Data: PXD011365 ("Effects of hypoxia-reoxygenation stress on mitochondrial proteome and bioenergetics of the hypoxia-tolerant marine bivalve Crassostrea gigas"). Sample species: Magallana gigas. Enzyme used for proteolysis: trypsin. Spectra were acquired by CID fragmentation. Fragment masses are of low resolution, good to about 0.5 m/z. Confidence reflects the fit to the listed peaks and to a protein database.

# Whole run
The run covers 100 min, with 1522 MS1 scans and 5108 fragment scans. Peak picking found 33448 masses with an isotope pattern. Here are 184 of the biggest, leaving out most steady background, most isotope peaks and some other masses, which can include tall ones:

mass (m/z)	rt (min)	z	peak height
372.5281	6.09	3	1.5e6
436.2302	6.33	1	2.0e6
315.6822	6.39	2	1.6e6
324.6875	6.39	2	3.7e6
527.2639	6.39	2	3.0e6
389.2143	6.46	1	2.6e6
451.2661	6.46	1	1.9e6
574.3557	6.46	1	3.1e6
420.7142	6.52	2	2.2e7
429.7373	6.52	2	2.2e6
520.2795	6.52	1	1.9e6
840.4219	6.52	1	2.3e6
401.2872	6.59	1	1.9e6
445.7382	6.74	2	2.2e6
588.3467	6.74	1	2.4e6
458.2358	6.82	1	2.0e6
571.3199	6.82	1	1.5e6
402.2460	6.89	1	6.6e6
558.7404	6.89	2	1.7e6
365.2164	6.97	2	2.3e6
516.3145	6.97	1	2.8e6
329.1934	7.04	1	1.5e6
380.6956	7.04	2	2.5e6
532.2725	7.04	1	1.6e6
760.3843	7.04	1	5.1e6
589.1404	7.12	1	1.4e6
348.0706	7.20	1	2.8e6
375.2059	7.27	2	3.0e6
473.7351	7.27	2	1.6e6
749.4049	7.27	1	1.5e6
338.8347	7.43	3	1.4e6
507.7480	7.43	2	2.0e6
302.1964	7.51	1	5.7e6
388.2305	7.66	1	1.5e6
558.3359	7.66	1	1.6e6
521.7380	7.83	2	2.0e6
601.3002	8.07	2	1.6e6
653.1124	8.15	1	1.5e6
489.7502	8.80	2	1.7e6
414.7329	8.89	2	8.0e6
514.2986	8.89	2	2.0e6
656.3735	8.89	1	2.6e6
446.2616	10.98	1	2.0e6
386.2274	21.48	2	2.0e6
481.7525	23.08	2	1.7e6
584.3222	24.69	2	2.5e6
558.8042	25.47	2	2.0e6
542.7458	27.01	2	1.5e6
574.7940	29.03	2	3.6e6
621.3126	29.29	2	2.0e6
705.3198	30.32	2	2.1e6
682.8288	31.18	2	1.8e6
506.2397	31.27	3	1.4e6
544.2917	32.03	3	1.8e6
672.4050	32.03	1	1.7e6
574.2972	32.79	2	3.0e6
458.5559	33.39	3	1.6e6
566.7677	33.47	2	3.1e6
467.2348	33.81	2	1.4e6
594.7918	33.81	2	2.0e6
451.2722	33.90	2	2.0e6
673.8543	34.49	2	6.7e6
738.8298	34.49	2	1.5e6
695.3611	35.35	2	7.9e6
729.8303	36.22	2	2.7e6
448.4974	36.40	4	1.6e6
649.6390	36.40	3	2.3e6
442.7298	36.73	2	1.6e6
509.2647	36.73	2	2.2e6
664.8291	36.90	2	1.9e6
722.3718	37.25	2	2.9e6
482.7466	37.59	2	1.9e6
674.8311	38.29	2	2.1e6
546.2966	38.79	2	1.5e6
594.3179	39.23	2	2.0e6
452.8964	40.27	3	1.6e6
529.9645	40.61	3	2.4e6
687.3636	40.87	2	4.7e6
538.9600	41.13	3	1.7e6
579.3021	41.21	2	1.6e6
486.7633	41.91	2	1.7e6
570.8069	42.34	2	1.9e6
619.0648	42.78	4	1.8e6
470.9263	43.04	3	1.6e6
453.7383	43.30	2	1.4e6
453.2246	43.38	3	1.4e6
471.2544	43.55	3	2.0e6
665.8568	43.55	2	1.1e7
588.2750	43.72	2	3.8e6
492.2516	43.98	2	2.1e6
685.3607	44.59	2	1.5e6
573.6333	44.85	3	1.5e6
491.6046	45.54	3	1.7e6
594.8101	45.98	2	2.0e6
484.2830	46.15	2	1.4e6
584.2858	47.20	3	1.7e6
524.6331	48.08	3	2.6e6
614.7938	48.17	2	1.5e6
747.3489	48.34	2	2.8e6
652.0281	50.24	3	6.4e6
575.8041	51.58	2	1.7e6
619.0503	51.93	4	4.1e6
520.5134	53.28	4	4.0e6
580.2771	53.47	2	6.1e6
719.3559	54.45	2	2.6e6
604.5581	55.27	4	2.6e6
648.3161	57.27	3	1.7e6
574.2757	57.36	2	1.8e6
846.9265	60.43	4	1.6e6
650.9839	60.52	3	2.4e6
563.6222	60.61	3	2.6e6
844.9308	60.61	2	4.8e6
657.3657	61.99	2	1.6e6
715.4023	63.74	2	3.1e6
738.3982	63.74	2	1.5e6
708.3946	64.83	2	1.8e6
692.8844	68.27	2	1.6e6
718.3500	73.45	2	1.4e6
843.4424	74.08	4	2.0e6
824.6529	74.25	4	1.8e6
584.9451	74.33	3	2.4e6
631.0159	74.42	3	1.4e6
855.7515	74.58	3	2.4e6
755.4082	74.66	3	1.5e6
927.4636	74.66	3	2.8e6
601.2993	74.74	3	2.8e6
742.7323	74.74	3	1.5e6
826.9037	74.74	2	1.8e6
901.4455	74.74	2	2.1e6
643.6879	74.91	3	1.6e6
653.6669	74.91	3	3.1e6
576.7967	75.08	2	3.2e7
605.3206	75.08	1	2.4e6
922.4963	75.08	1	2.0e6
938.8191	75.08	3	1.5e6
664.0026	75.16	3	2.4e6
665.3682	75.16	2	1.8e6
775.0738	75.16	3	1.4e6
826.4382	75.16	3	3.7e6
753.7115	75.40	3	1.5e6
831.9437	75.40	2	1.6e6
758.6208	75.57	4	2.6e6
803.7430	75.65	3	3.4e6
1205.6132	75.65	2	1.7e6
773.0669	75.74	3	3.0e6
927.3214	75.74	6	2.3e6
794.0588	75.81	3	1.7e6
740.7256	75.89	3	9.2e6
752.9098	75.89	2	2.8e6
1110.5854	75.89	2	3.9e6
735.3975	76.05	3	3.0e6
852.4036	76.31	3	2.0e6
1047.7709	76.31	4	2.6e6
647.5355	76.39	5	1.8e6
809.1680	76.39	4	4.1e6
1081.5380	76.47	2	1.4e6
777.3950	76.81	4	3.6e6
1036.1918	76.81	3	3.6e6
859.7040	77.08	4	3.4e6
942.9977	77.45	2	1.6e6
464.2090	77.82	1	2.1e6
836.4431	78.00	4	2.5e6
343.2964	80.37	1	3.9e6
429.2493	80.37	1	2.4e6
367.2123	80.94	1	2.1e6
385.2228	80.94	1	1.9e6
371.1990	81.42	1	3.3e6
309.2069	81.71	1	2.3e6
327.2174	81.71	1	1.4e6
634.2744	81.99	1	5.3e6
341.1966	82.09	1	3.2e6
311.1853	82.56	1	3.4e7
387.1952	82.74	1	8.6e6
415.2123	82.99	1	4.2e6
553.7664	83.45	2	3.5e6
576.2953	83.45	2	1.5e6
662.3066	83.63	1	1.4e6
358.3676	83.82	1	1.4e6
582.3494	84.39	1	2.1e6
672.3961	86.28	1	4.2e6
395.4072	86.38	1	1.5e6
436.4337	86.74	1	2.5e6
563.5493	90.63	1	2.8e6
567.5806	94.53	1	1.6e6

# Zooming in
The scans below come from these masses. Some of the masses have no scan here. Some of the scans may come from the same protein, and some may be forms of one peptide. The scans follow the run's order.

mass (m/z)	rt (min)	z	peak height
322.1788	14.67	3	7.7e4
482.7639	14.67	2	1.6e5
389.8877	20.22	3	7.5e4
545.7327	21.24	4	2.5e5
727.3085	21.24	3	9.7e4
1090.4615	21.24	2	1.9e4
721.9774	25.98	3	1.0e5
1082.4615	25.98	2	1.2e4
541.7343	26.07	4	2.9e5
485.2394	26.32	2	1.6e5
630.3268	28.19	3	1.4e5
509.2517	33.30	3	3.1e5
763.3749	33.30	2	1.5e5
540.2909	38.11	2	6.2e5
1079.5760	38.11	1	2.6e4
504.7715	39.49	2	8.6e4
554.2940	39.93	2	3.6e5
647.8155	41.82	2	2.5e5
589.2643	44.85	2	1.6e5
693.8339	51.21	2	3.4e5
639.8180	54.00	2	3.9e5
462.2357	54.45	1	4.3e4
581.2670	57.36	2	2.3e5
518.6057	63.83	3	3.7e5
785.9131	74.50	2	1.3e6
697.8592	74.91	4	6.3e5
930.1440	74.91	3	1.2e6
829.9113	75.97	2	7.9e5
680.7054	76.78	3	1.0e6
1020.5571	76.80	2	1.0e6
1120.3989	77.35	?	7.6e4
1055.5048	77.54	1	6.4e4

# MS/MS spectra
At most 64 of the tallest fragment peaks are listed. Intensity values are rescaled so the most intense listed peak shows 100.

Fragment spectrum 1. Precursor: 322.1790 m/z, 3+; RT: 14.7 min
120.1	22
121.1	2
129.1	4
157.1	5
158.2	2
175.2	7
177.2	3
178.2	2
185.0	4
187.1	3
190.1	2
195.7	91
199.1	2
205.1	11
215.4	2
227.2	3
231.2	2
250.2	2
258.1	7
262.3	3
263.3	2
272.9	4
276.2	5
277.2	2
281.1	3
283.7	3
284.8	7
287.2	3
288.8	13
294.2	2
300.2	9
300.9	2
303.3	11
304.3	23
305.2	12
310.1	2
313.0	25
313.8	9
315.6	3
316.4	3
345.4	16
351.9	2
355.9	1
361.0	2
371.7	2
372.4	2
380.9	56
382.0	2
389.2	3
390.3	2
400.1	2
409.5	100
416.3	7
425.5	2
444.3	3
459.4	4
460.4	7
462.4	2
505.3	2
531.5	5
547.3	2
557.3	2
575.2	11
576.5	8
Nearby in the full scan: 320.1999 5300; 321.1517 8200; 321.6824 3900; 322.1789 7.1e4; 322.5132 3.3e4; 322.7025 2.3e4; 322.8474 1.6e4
Explained peaks:
y1+	175.2
y2+	303.3
y4+	505.3
y5++	288.8
y6++	345.4
y7++	380.9
y8++	409.5
b2+	205.1
b3+	276.2
b4+	389.2
b5+	460.4
b6+	575.2
b3-H2O+	258.1
a2+	177.2
imm. F	120.1
Candidate: FGAIADSKR 0.99
From: Aminopeptidase N (A0A8W8MFB7, Magallana gigas)

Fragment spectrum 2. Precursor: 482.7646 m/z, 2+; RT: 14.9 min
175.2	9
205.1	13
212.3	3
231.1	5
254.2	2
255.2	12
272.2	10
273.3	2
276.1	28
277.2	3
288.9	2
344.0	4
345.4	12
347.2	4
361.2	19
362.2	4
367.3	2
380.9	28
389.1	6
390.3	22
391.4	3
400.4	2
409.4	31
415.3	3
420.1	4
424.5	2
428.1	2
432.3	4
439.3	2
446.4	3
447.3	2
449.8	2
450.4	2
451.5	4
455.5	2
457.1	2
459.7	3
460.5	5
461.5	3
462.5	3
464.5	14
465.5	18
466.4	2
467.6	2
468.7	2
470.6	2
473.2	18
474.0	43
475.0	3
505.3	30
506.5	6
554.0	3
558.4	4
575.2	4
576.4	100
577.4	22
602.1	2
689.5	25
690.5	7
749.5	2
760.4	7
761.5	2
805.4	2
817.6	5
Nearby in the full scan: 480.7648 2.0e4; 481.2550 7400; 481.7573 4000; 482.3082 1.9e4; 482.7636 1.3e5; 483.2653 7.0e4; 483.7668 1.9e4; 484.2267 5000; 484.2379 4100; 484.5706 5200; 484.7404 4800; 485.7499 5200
Same neutral mass as scan 1, in a different charge state and at about the same time. The peaks in common include that scan's b2+, b3+, b6+, y1+, y4+, y6++, y7++ and y8++.
Explained peaks:
y1+	175.2
y3+	390.3
y4+	505.3
y5+	576.4
y6+	689.5
y6++	345.4
y7+	760.4
y7++	380.9
y8+	817.6
y8++	409.4
b2+	205.1
b3+	276.1
b6+	575.2
precursor-H2O++	474.0
y3+ 13C	391.4
y4+ 13C	506.5
y5+ 13C	577.4
y6+ 13C	690.5
y7+ 13C	761.5
Candidate: FGAIADSKR 0.99
From: Aminopeptidase N (A0A8W8MFB7, Magallana gigas)

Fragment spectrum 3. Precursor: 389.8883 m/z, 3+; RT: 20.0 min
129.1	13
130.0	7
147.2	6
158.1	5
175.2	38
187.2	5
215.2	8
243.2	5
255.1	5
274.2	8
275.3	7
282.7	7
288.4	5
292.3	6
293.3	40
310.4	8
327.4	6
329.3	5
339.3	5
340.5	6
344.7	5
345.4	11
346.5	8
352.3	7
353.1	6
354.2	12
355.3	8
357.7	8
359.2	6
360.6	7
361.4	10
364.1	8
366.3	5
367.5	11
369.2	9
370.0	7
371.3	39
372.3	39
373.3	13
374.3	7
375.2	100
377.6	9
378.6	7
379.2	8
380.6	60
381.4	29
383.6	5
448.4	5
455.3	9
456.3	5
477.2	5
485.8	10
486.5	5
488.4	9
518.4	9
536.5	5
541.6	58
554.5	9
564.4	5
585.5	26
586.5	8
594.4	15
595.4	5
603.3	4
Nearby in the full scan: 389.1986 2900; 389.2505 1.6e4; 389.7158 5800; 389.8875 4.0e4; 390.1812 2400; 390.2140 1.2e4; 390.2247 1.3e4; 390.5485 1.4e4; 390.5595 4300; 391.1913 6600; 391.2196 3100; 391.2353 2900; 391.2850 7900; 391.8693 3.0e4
Explained peaks: none
Candidate: unidentified

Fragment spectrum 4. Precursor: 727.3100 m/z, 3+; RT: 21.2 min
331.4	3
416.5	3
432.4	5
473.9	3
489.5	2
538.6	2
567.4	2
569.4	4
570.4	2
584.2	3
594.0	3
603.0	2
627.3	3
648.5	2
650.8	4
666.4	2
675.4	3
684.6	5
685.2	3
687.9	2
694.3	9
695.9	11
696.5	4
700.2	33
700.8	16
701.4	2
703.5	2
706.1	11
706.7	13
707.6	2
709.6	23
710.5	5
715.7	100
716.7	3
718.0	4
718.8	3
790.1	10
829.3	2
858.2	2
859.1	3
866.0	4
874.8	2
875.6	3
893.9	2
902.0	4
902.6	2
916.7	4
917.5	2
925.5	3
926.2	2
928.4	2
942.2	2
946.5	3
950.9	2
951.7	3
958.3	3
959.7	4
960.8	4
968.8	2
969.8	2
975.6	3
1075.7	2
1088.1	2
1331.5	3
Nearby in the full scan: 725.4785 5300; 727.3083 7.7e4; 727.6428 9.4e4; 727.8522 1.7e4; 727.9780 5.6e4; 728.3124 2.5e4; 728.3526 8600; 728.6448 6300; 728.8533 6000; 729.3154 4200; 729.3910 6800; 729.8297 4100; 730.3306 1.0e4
Explained peaks:
y3+	331.4
y4+	432.4
y5+	569.4
y8+	946.5
y9++	538.6
y10++	603.0
y12++	718.0
y14++	790.1
y16++	902.0
y17++	975.6
b12++	675.4
b16++	925.5
b17++	968.8
b5-H2O+	584.2
b12-H2O+	1331.5
b13-H2O++	715.7
y5+ 13C	570.4
Candidate: ETM(ox)SHGSTEEEDVYHTSPK 0.99
From: a variant or close relative of Aminopeptidase N (A0A8W8MFB7, Magallana gigas)

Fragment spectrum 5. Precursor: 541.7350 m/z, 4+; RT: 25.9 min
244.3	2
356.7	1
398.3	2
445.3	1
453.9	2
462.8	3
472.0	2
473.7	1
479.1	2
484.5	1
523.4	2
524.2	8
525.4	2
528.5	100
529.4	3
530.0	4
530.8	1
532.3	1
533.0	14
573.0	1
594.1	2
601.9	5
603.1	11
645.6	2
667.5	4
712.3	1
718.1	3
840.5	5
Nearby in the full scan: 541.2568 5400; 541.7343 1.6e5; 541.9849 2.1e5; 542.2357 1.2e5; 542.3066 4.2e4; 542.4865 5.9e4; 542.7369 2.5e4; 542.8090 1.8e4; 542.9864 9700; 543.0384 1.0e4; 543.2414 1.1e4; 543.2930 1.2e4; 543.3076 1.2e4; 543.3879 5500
Explained peaks:
y10++	603.1
y12++	718.1
y12+++	479.1
Candidate: ETMSHGSTEEEDVYHTSPK 0.99
From: a variant or close relative of Aminopeptidase N (A0A8W8MFB7, Magallana gigas)

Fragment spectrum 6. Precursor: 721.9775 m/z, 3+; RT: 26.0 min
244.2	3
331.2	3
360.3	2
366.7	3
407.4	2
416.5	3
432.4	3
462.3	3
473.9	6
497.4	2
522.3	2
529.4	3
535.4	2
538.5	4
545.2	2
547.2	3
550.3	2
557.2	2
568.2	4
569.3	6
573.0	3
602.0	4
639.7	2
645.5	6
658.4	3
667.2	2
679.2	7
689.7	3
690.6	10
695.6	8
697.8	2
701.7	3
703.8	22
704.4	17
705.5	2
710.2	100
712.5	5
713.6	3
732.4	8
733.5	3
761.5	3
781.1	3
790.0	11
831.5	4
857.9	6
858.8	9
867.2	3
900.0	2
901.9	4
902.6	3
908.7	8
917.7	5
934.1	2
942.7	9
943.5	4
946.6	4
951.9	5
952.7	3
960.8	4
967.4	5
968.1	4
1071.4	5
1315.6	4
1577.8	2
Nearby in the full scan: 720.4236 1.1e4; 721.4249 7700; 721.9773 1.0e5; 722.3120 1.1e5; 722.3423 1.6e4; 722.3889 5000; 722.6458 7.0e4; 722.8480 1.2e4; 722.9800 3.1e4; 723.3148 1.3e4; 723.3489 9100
Relative to scan 4, the neutral mass is about 16.00 Da lighter. Shared peaks include scan 4's y3+, y4+, y5+, y8+, y9++, y14++ and y16++. Shifted by that mass, divided by the ion's charge: scan 4's b16++ to 917.7, y17++ to 967.4.
Explained peaks:
y2+	244.2
y3+	331.2
y4+	432.4
y5+	569.3
y6+	732.4
y8+	946.6
y8++	473.9
y9++	538.5
y13++	761.5
y14++	790.0
y15++	858.8
y16++	901.9
y17++	967.4
b10++	545.2
b15++	867.2
b16++	917.7
b5-H2O+	568.2
b14-H2O+	1577.8
b16-H2O++	908.7
y6+ 13C	733.5
Candidate: ETMSHGSTEEEDVYHTSPK 0.99
From: a variant or close relative of Aminopeptidase N (A0A8W8MFB7, Magallana gigas)

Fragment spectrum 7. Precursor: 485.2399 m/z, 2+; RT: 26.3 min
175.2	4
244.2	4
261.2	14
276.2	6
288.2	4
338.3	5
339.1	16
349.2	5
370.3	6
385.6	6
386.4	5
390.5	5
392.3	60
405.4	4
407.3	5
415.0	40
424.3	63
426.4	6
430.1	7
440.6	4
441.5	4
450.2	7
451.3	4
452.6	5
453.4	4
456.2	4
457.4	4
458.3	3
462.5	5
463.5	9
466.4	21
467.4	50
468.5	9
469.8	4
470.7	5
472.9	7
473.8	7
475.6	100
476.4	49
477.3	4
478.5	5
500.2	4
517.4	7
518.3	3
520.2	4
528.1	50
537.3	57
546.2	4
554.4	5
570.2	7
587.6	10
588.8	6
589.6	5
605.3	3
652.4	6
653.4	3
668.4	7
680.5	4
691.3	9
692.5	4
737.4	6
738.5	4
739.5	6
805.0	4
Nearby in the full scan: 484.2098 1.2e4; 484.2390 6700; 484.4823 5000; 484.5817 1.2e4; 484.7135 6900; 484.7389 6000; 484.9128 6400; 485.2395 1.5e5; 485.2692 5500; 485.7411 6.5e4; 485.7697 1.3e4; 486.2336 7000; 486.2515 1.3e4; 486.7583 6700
Explained peaks:
y2+	261.2
y3+	424.3
y4+	537.3
y5+	668.4
y6+	739.5
b5+	546.2
b6-H2O+	691.3
Candidate: ETAMLYNK 0.99
From: Aminopeptidase N (A0A8W8MFB7, Magallana gigas)

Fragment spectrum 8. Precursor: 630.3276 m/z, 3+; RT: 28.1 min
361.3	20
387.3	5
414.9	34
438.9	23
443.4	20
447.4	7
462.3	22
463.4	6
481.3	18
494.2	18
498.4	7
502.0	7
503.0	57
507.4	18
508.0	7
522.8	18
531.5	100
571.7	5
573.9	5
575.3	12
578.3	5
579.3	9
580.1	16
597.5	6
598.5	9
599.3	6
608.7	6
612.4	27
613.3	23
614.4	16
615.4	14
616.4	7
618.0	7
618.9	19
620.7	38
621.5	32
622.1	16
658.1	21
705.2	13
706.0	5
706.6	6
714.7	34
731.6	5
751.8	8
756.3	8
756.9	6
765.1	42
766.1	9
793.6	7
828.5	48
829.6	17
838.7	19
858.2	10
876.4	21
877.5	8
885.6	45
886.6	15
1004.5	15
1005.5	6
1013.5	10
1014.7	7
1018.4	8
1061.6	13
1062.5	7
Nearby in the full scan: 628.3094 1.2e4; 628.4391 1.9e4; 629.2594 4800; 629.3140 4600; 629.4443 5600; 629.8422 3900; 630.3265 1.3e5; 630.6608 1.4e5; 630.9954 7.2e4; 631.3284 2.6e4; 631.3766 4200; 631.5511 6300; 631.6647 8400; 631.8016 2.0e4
Explained peaks:
y3+	361.3
y4+	462.3
y5+	575.3
y7+	731.6
y8+	828.5
y8++	414.9
y9+	885.6
y9++	443.4
y10+	1013.5
y10++	507.4
y14++	705.2
y17++	838.7
b5+	481.3
b6+	578.3
b9+	876.4
b9++	438.9
b10+	1004.5
b10++	503.0
b11+	1061.6
b11++	531.5
b12++	580.1
b14++	658.1
b15++	714.7
b16++	765.1
b17++	793.6
b18++ or y18-H2O++	858.2
y8+ 13C	829.6
b9+ 13C	877.5
y9+ 13C	886.6
b10+ 13C	1005.5
y10+ 13C	1014.7
b11+ 13C	1062.5
Candidate: RGPP(ox)GPP(ox)GQQGPVGLTGER 0.70
From: Collagen alpha-2(I) chain (A0A8W8NCS6, Magallana gigas), if the peptide is right

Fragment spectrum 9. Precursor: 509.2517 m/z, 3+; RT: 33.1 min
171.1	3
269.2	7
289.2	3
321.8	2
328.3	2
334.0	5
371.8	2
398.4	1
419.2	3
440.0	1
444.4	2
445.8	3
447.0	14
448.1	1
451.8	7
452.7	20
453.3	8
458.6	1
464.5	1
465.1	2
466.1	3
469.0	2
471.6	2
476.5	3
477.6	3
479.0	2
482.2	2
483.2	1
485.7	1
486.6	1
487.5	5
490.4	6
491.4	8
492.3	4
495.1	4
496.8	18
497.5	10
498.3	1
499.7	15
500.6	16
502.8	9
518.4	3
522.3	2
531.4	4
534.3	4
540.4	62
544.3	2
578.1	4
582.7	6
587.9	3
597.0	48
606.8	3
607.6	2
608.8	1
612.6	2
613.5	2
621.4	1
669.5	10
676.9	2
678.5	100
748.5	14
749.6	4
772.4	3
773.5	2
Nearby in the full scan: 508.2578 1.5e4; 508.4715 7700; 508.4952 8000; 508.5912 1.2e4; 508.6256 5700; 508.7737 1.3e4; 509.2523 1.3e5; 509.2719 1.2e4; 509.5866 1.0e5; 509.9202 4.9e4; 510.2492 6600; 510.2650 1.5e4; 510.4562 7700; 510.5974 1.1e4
Explained peaks:
y8++	453.3
y9++	496.8
y10++	540.4
y11++	597.0
y12++	678.5
y12+++	452.7
b2+	171.1
b3+	334.0
b4+	447.0
b5+	534.3
y12-H2O++ or y12-NH3++	669.5
b4+ 13C	448.1
Candidate: GLYLSSYSHGGQTR 0.99
From: Aminopeptidase N (A0A8W8MFB7, Magallana gigas)

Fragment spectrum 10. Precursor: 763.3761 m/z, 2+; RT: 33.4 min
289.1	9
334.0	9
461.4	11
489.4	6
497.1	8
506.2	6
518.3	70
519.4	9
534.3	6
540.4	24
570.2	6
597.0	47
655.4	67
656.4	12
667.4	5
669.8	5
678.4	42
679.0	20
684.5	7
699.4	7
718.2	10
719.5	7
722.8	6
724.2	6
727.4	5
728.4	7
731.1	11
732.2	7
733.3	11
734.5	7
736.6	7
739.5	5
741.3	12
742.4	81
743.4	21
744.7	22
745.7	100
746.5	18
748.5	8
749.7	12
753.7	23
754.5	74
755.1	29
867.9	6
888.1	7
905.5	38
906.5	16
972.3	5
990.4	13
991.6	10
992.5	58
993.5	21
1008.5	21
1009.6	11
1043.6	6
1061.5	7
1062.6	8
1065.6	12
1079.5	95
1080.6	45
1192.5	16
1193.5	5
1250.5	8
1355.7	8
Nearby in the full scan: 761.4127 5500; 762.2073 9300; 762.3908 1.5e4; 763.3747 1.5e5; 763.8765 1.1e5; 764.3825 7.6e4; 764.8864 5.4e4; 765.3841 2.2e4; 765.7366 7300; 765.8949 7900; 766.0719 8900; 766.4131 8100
Same neutral mass as scan 9, in a different charge state and at about the same time. Recurring here: scan 9's b5+, y9++, y10++, y11++ and y12++.
Explained peaks:
y4+	461.4
y5+	518.3
y6+	655.4
y7+	742.4
y8+	905.5
y9+	992.5
y9++	497.1
y10+	1079.5
y10++	540.4
y11+	1192.5
y11++	597.0
y12+	1355.7
y12++	678.4
b5+	534.3
b9+	1008.5
b10+	1065.6
b12+	1250.5
y10-H2O+	1061.5
y10-NH3+	1062.6
b9-H2O+	990.4
a5+	506.2
precursor-H2O++	754.5
y5+ 13C	519.4
y6+ 13C	656.4
y7+ 13C	743.4
y8+ 13C	906.5
b9-H2O+ 13C	991.6
y9+ 13C	993.5
b9+ 13C	1009.6
y10+ 13C	1080.6
y11+ 13C	1193.5
Candidate: GLYLSSYSHGGQTR 0.99
From: Aminopeptidase N (A0A8W8MFB7, Magallana gigas)

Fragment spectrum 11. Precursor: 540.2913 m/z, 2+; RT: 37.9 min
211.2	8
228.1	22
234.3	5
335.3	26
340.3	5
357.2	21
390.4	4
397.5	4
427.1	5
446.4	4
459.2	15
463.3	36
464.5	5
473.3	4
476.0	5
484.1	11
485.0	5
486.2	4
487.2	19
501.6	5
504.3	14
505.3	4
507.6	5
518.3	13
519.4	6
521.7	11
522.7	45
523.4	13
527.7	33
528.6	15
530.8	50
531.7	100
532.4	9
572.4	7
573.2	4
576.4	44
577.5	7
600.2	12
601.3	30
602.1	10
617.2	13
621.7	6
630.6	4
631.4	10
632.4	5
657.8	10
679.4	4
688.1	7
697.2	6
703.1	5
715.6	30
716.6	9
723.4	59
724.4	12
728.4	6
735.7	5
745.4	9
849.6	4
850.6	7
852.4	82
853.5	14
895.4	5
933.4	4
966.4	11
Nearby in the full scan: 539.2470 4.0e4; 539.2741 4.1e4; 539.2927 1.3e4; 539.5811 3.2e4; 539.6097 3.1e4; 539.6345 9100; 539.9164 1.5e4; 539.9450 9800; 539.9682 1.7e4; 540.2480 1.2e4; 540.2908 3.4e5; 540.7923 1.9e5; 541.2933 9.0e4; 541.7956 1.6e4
Explained peaks:
y2+	234.3
y3+	335.3
y4+	463.3
y5+	576.4
y6+	723.4
y7+	852.4
y8+	966.4
y8++	484.1
b2+	228.1
b3+	357.2
b4+	504.3
b5+	617.2
b6+	745.4
b8+	933.4
b2-NH3+	211.2
b4-NH3+	487.2
b6-NH3+	728.4
precursor-H2O++	531.7
b4+ 13C	505.3
y5+ 13C	577.5
y6+ 13C	724.4
y7+ 13C	853.5
Candidate: LNEFLQTSK 0.99
From: a variant or close relative of Aminopeptidase N (A0A8W8MFB7, Magallana gigas)

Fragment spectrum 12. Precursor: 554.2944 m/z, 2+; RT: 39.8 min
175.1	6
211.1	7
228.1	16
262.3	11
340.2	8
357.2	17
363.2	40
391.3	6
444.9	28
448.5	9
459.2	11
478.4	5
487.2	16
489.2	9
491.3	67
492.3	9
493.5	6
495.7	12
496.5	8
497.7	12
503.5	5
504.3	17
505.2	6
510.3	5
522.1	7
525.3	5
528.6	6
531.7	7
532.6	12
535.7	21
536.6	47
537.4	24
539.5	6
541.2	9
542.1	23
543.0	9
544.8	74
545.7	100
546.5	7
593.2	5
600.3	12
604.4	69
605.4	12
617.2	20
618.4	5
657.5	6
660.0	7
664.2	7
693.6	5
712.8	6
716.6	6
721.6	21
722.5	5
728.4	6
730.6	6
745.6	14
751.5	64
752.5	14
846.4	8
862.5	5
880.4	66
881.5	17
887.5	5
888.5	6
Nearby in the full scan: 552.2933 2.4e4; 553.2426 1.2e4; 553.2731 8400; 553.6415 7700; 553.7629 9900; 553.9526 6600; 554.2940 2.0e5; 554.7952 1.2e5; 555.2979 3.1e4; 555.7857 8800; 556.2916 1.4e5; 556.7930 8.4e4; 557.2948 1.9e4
Explained peaks:
y1+	175.1
y2+	262.3
y3+	363.2
y4+	491.3
y5+	604.4
y6+	751.5
y7+	880.4
y8++	497.7
b2+	228.1
b3+	357.2
b4+	504.3
b6+	745.6
b7+	846.4
y7-H2O+	862.5
b2-NH3+	211.1
b3-NH3+	340.2
b4-NH3+	487.2
b5-NH3+	600.3
b6-NH3+	728.4
precursor-H2O++	545.7
y4+ 13C	492.3
b4+ 13C	505.2
y5+ 13C	605.4
y6+ 13C	752.5
y7+ 13C	881.5
Candidate: LNEFLQTSR 0.99
From: Aminopeptidase N (A0A8W8MFB7, Magallana gigas)

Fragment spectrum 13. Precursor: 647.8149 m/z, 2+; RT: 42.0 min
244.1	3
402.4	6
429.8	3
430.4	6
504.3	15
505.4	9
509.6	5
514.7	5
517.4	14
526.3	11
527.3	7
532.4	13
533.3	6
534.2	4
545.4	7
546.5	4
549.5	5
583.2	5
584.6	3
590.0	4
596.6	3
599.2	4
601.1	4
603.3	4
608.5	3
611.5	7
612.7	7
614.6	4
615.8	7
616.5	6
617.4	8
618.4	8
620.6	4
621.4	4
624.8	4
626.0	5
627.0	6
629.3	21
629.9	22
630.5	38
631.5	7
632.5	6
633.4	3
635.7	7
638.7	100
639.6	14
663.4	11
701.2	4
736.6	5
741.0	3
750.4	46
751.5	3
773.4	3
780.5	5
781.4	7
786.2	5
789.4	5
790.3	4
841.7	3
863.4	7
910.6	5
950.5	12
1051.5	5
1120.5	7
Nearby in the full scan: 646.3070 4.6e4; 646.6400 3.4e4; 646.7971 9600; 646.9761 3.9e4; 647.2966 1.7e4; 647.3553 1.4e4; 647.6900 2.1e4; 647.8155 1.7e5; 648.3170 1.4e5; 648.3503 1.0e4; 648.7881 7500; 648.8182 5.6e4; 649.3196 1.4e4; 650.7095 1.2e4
Explained peaks:
y5+	663.4
y6+	750.4
y7+	863.4
y8+	950.5
y9+	1051.5
y9++	526.3
b2+	244.1
b5+	545.4
b10+	1120.5
y4-NH3+	532.4
y9-H2O++ or a5+	517.4
precursor-H2O++	638.7
y4-NH3+ 13C	533.3
y6+ 13C	751.5
Candidate: GWTSLSNM(ox)NIR 0.99
From: Aminopeptidase N (A0A8W8MFB7, Magallana gigas)

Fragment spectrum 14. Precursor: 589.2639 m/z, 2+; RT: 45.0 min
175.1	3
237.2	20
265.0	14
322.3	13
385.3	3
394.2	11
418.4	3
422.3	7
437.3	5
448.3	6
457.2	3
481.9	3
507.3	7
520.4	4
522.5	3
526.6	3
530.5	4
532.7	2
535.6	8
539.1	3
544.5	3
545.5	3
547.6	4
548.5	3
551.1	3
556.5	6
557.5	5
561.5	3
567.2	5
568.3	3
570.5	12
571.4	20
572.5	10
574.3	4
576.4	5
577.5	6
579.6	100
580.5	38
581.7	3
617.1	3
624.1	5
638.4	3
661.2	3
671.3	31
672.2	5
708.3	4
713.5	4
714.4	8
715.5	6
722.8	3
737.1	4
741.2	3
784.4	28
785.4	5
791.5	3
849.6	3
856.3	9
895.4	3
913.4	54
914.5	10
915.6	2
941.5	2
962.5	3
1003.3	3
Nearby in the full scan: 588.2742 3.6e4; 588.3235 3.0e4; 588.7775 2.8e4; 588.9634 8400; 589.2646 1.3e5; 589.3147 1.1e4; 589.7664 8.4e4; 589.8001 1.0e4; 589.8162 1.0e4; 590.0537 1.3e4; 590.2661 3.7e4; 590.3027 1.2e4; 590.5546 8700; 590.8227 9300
Explained peaks:
y1+	175.1
y2+	322.3
y3+	437.3
y5+	671.3
y6+	784.4
y7+	913.4
y7++	457.2
b2+	265.0
b3+	394.2
b4+	507.3
b7+	856.3
b8+	1003.3
y7-H2O+	895.4
a2+	237.2
y5+ 13C	672.2
y6+ 13C	785.4
y7+ 13C	914.5
Candidate: TYELSM(ox)DFR 0.99
From: Aminopeptidase N (A0A8W8MFB7, Magallana gigas)

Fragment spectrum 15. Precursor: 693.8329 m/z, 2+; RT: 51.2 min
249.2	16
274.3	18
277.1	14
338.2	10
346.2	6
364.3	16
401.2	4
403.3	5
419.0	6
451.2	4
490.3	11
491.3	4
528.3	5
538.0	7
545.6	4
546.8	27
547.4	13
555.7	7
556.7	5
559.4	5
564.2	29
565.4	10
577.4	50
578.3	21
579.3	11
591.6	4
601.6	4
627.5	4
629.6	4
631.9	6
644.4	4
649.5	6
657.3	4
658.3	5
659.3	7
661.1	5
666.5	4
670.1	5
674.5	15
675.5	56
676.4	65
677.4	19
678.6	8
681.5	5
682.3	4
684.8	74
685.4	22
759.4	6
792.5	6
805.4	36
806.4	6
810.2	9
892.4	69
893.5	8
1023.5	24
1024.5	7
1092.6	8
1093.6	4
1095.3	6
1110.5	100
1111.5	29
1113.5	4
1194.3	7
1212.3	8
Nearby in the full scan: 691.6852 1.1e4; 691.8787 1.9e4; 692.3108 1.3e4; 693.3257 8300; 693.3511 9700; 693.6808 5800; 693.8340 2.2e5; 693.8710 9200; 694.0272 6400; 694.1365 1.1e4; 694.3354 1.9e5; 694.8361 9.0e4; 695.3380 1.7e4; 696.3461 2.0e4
Explained peaks:
y2+	274.3
y4+	490.3
y5+	577.4
y7+	805.4
y8+	892.4
y9+	1023.5
y10+	1110.5
b2+	277.1
b3+	364.3
b7+	810.2
b10+	1113.5
y5-H2O+	559.4
y10-H2O+	1092.6
y10-H2O++	546.8
b3-H2O+	346.2
b5-H2O+	564.2
a2+	249.2
precursor-H2O++	684.8
y4+ 13C	491.3
b5-H2O+ 13C	565.4
y5+ 13C	578.3
y7+ 13C	806.4
y8+ 13C	893.5
y9+ 13C	1024.5
y10+ 13C	1111.5
Candidate: YLSMSLDSSEVR 0.99
From: a variant or close relative of Aminopeptidase N (A0A8W8MFB7, Magallana gigas)

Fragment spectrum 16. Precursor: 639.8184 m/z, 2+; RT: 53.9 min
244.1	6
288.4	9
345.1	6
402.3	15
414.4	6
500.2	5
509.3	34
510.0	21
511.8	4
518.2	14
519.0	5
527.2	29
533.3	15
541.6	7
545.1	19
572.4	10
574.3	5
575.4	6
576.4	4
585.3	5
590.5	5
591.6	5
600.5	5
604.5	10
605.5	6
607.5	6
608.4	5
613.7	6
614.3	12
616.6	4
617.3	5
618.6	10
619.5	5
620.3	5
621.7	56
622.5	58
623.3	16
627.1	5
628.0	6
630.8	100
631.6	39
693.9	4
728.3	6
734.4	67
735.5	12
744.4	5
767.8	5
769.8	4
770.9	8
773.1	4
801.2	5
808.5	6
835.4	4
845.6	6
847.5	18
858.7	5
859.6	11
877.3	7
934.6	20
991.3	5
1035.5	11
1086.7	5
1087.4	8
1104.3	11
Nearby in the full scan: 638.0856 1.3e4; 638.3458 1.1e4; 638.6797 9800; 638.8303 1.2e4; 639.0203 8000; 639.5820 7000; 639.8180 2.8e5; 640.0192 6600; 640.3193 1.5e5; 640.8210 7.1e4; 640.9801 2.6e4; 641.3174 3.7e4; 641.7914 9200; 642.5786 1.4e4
Against scan 13, the neutral mass is about 15.99 Da lighter. Shared peaks include scan 13's b2+. Moved by the same mass, divided by the ion's charge: scan 13's y6+ to 734.4, y7+ to 847.5, y8+ to 934.6, y9+ to 1035.5, y9++ to 518.2.
Explained peaks:
y2+	288.4
y3+	402.3
y4+	533.3
y6+	734.4
y7+	847.5
y8+	934.6
y9+	1035.5
y9++	518.2
b2+	244.1
b3+	345.1
b8+	877.3
b9+	991.3
y9-H2O++	509.3
b4-H2O+	414.4
b6-H2O+	614.3
b8-H2O+	859.6
precursor-H2O++	630.8
y6+ 13C	735.5
Candidate: GWTSLSNMNIR 0.99
From: Aminopeptidase N (A0A8W8MFB7, Magallana gigas)

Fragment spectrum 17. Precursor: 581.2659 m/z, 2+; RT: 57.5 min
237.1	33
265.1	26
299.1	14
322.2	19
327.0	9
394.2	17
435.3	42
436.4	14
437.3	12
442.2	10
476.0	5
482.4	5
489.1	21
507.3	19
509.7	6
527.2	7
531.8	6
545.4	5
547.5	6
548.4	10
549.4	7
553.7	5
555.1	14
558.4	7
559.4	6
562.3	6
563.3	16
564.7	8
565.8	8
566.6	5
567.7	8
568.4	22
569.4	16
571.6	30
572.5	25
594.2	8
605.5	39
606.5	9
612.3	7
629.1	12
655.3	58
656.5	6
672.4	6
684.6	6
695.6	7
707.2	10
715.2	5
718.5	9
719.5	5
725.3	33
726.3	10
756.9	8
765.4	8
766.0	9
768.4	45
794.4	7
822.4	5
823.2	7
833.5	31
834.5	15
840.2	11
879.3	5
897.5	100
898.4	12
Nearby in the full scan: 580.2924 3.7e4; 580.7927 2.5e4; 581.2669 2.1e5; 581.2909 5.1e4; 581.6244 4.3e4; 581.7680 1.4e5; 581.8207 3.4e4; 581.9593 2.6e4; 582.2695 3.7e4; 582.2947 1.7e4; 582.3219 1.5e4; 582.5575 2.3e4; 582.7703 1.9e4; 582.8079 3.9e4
Compared with scan 14, this peptide measures about 16.00 Da lighter. Recurring here: scan 14's b2+, b3+, b4+, y2+ and y3+. Moved by the same mass: scan 14's y5+ to 655.3, y6+ to 768.4, y7+ to 897.5.
Explained peaks:
y2+	322.2
y3+	437.3
y4+	568.4
y5+	655.3
y6+	768.4
y7+	897.5
b2+	265.1
b3+	394.2
b4+	507.3
b5+	594.2
b6+	725.3
y7-H2O+	879.3
b7-H2O+	822.4
a2+	237.1
y5+ 13C	656.5
b6+ 13C	726.3
y7+ 13C	898.4
Candidate: TYELSMDFR 0.99
From: Aminopeptidase N (A0A8W8MFB7, Magallana gigas)

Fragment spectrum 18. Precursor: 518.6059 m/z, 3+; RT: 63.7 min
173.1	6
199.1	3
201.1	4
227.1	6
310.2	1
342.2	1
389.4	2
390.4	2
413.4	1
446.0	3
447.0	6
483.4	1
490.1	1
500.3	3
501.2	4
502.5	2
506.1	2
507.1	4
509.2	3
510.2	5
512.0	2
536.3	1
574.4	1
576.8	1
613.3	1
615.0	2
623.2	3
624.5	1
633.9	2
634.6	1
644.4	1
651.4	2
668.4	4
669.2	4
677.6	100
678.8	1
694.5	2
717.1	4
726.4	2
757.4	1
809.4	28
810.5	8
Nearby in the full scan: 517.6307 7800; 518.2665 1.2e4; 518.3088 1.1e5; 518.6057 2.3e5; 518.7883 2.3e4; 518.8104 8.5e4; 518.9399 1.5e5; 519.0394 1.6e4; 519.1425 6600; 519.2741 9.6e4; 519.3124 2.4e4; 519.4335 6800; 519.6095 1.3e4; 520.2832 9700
Explained peaks:
y3+	389.4
y5+	651.4
y7++	447.0
y10++	633.9
y11++	677.6
b2+	201.1
y11-H2O++	668.4
a2+	173.1
Candidate: SLSNMEIKDFITR 0.99
From: a variant or close relative of Aminopeptidase N (A0A8W8MFB7, Magallana gigas)

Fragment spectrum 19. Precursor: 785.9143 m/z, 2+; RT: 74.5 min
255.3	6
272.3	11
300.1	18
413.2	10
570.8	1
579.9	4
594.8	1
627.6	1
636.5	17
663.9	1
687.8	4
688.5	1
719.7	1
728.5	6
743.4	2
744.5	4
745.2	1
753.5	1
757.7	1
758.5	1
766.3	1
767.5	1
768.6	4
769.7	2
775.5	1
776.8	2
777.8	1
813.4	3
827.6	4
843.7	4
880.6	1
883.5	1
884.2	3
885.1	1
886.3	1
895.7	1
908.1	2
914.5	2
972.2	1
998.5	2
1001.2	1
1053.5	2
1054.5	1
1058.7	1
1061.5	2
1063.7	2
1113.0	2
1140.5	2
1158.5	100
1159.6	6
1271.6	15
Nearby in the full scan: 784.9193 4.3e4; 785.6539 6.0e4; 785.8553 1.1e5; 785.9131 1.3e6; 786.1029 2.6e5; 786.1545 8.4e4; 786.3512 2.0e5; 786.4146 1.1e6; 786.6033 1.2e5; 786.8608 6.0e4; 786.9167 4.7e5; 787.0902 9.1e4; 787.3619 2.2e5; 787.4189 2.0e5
Explained peaks:
y7+	813.4
y10+	1158.5
y10++	579.9
y11+	1271.6
y11++	636.5
b2+	300.1
b3+	413.2
y10-H2O+	1140.5
a2+	272.3
y10+ 13C	1159.6
Candidate: WIIPFTYTTEATK 0.90
From: a variant or close relative of Aminopeptidase N (A0A8W8MFB7, Magallana gigas)

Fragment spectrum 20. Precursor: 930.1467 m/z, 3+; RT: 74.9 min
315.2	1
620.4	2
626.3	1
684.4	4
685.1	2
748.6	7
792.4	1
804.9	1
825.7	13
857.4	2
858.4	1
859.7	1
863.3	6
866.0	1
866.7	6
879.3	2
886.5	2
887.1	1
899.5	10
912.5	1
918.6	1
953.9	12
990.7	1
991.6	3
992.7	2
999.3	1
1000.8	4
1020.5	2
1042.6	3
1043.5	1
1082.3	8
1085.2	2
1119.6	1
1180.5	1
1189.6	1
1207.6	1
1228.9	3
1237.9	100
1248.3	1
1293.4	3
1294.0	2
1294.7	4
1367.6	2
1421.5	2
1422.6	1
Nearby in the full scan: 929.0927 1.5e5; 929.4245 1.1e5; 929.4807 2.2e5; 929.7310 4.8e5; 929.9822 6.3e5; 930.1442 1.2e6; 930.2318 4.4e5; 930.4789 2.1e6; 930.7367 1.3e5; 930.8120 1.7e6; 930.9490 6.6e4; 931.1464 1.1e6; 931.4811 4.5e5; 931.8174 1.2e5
Explained peaks:
y5+	620.4
y8+	879.3
y9+	1042.6
y12+	1367.6
y12++	684.4
y13++	748.6
y17++	1000.8
y18++	1082.3
y21++	1237.9
y21+++	825.7
y22+++	863.3
b11+	1293.4
b12+	1421.5
b19++	1085.2
y17-H2O++	991.6
y9+ 13C	1043.5
b12+ 13C	1422.6
Candidate: SNIPTLYDIYLKPDIYSGDPTQFK 0.99
From: a variant or close relative of Aminopeptidase N (A0A8W8MFB7, Magallana gigas)

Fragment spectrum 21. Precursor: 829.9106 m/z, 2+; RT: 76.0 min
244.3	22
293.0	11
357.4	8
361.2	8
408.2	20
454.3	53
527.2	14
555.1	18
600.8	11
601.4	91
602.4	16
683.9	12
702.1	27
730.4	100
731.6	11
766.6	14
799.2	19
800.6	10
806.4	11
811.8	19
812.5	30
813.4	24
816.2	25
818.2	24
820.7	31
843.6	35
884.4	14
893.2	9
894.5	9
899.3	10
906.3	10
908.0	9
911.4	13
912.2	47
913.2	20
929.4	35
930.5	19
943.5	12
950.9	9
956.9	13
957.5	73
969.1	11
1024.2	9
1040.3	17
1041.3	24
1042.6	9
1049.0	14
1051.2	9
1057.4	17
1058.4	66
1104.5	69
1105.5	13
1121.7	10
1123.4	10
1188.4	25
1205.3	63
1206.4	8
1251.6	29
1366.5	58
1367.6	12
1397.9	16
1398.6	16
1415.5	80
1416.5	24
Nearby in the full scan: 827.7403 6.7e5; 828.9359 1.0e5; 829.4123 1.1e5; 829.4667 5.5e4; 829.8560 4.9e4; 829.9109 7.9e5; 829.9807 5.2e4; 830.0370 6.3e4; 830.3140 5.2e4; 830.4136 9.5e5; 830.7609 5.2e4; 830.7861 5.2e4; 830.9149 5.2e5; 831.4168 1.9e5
Explained peaks:
y2+	244.3
y3+	357.4
y4+	454.3
y5+	601.4
y6+	730.4
y7+	843.6
y8+	957.5
y9+	1104.5
y10+	1251.6
y11+	1366.5
y11++	683.9
b2+	293.0
b3+	408.2
b4+	555.1
b5+	702.1
b6+	816.2
b7+	929.4
b8+	1058.4
b9+	1205.3
b11+	1415.5
b6-NH3+	799.2
b7-H2O+	911.4
b8-H2O+	1040.3
b8-NH3+	1041.3
b11-NH3+	1398.6
a4+	527.2
precursor-H2O++	820.7
y5+ 13C	602.4
y6+ 13C	731.6
b7+ 13C	930.5
y9+ 13C	1105.5
b9+ 13C	1206.4
y11+ 13C	1367.6
b11+ 13C	1416.5
Candidate: YEDFFNIEFPLPK 0.99
From: Aminopeptidase N (A0A8W8MFB7, Magallana gigas)

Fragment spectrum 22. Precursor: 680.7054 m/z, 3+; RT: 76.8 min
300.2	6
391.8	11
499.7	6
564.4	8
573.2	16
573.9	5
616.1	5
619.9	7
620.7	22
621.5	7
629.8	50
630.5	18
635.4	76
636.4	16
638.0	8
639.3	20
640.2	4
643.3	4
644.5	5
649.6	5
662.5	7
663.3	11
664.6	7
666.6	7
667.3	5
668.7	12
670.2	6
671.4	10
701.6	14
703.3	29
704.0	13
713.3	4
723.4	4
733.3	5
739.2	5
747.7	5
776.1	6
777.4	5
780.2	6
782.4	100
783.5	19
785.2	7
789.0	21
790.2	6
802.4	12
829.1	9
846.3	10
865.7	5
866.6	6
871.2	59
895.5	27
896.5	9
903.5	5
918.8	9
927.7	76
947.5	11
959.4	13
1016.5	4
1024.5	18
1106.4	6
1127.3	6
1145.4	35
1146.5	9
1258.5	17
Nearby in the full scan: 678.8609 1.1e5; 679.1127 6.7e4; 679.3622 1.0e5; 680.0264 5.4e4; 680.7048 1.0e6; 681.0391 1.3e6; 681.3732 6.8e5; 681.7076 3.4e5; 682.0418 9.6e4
Explained peaks:
y5+	635.4
y6+	782.4
y6++	391.8
y7+	895.5
y8+	1024.5
y10++	619.9
y11++	701.6
y14++	871.2
y15++	927.7
b3+	300.2
b6+	639.3
b7+	802.4
b8+	903.5
b9+	1016.5
b10+	1145.4
b10++	573.2
b11++	629.8
b12++	703.3
b16++	947.5
b9-H2O++	499.7
b10-H2O++	564.4
y5+ 13C	636.4
b6+ 13C	640.2
y6+ 13C	783.5
y7+ 13C	896.5
b10+ 13C	1146.5
Candidate: SVLPELYTLELFPDLYK 0.99
From: a variant or close relative of Aminopeptidase N (A0A8W8MFB7, Magallana gigas)

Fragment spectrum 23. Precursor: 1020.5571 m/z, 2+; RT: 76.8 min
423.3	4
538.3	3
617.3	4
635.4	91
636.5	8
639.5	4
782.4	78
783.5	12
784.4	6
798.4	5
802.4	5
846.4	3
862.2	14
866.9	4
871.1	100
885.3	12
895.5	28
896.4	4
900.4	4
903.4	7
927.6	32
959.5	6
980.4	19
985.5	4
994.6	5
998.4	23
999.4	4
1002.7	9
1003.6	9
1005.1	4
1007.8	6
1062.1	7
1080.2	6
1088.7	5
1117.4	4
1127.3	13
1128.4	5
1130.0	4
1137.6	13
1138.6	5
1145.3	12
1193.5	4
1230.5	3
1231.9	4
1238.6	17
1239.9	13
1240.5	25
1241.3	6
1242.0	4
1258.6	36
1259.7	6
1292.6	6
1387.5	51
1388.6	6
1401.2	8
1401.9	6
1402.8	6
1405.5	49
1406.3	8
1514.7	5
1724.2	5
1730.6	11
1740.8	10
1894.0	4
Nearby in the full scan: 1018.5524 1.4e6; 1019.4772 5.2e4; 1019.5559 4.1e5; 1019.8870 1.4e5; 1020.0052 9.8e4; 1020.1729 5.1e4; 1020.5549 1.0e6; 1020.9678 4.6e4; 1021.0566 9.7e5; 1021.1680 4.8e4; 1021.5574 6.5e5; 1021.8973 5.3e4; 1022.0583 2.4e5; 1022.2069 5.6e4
Same neutral mass as scan 22, in a different charge state and at about the same time. Shared peaks include scan 22's b7+, b8+, b10+, y5+, y6+, y7+, y14++ and y15++.
Explained peaks:
y3+	423.3
y4+	538.3
y5+	635.4
y6+	782.4
y7+	895.5
y9+	1137.6
y10+	1238.6
y12+	1514.7
y14+	1740.8
y14++	871.1
y15++	927.6
b6+	639.5
b7+	802.4
b8+	903.4
b10+	1145.3
b11+	1258.6
b12+	1405.5
b15+	1730.6
b16+	1894.0
y5-H2O+	617.3
y14-H2O++	862.2
b8-H2O+	885.3
b9-H2O+	998.4
b11-H2O+	1240.5
b12-H2O+	1387.5
a10+	1117.4
a11+	1230.5
y5+ 13C	636.5
y6+ 13C	783.5
y7+ 13C	896.4
b9-H2O+ 13C	999.4
y9+ 13C	1138.6
b11-H2O+ 13C	1241.3
b11+ 13C	1259.7
b12-H2O+ 13C	1388.6
b12+ 13C	1406.3
Candidate: SVLPELYTLELFPDLYK 0.99
From: a variant or close relative of Aminopeptidase N (A0A8W8MFB7, Magallana gigas)

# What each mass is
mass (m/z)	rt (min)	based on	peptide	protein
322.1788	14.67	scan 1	FGAIADSKR	Aminopeptidase N (A0A8W8MFB7)
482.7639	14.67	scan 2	FGAIADSKR	Aminopeptidase N (A0A8W8MFB7)
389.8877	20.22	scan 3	unknown	-
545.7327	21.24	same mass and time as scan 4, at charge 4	ETM(ox)SHGSTEEEDVYHTSPK	a variant or close relative of Aminopeptidase N (A0A8W8MFB7)
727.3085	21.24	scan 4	ETM(ox)SHGSTEEEDVYHTSPK	a variant or close relative of Aminopeptidase N (A0A8W8MFB7)
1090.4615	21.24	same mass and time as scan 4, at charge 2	ETM(ox)SHGSTEEEDVYHTSPK	a variant or close relative of Aminopeptidase N (A0A8W8MFB7)
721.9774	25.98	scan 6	ETMSHGSTEEEDVYHTSPK	a variant or close relative of Aminopeptidase N (A0A8W8MFB7)
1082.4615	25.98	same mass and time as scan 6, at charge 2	ETMSHGSTEEEDVYHTSPK	a variant or close relative of Aminopeptidase N (A0A8W8MFB7)
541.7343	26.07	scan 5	ETMSHGSTEEEDVYHTSPK	a variant or close relative of Aminopeptidase N (A0A8W8MFB7)
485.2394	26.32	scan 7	ETAMLYNK	Aminopeptidase N (A0A8W8MFB7)
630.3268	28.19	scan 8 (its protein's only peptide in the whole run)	RGPP(ox)GPP(ox)GQQGPVGLTGER (uncertain)	Collagen alpha-2(I) chain (A0A8W8NCS6), if the peptide is right (rests on one peptide)
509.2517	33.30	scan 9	GLYLSSYSHGGQTR	Aminopeptidase N (A0A8W8MFB7)
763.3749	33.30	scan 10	GLYLSSYSHGGQTR	Aminopeptidase N (A0A8W8MFB7)
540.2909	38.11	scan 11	LNEFLQTSK	a variant or close relative of Aminopeptidase N (A0A8W8MFB7)
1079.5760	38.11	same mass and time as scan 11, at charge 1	LNEFLQTSK	a variant or close relative of Aminopeptidase N (A0A8W8MFB7)
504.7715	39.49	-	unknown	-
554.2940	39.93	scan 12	LNEFLQTSR	Aminopeptidase N (A0A8W8MFB7)
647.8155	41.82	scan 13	GWTSLSNM(ox)NIR	Aminopeptidase N (A0A8W8MFB7)
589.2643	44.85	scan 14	TYELSM(ox)DFR	Aminopeptidase N (A0A8W8MFB7)
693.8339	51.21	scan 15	YLSMSLDSSEVR	a variant or close relative of Aminopeptidase N (A0A8W8MFB7)
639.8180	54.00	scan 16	GWTSLSNMNIR	Aminopeptidase N (A0A8W8MFB7)
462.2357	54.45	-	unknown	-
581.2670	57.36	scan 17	TYELSMDFR	Aminopeptidase N (A0A8W8MFB7)
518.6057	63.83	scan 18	SLSNMEIKDFITR	a variant or close relative of Aminopeptidase N (A0A8W8MFB7)
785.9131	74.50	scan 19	WIIPFTYTTEATK	a variant or close relative of Aminopeptidase N (A0A8W8MFB7)
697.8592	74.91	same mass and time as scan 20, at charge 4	SNIPTLYDIYLKPDIYSGDPTQFK	a variant or close relative of Aminopeptidase N (A0A8W8MFB7)
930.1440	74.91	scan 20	SNIPTLYDIYLKPDIYSGDPTQFK	a variant or close relative of Aminopeptidase N (A0A8W8MFB7)
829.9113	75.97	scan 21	YEDFFNIEFPLPK	Aminopeptidase N (A0A8W8MFB7)
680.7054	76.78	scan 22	SVLPELYTLELFPDLYK	a variant or close relative of Aminopeptidase N (A0A8W8MFB7)
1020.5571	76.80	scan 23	SVLPELYTLELFPDLYK	a variant or close relative of Aminopeptidase N (A0A8W8MFB7)
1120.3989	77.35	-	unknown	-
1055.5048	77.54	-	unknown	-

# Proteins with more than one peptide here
- Scans 1, 2, 4, 5, 6, 7, 9, 10, 11, 12, 13, 14, 15, 16, 17, 18, 19, 20, 21, 22 and 23: 14 peptides of Aminopeptidase N (A0A8W8MFB7, Magallana gigas) or of its close relatives.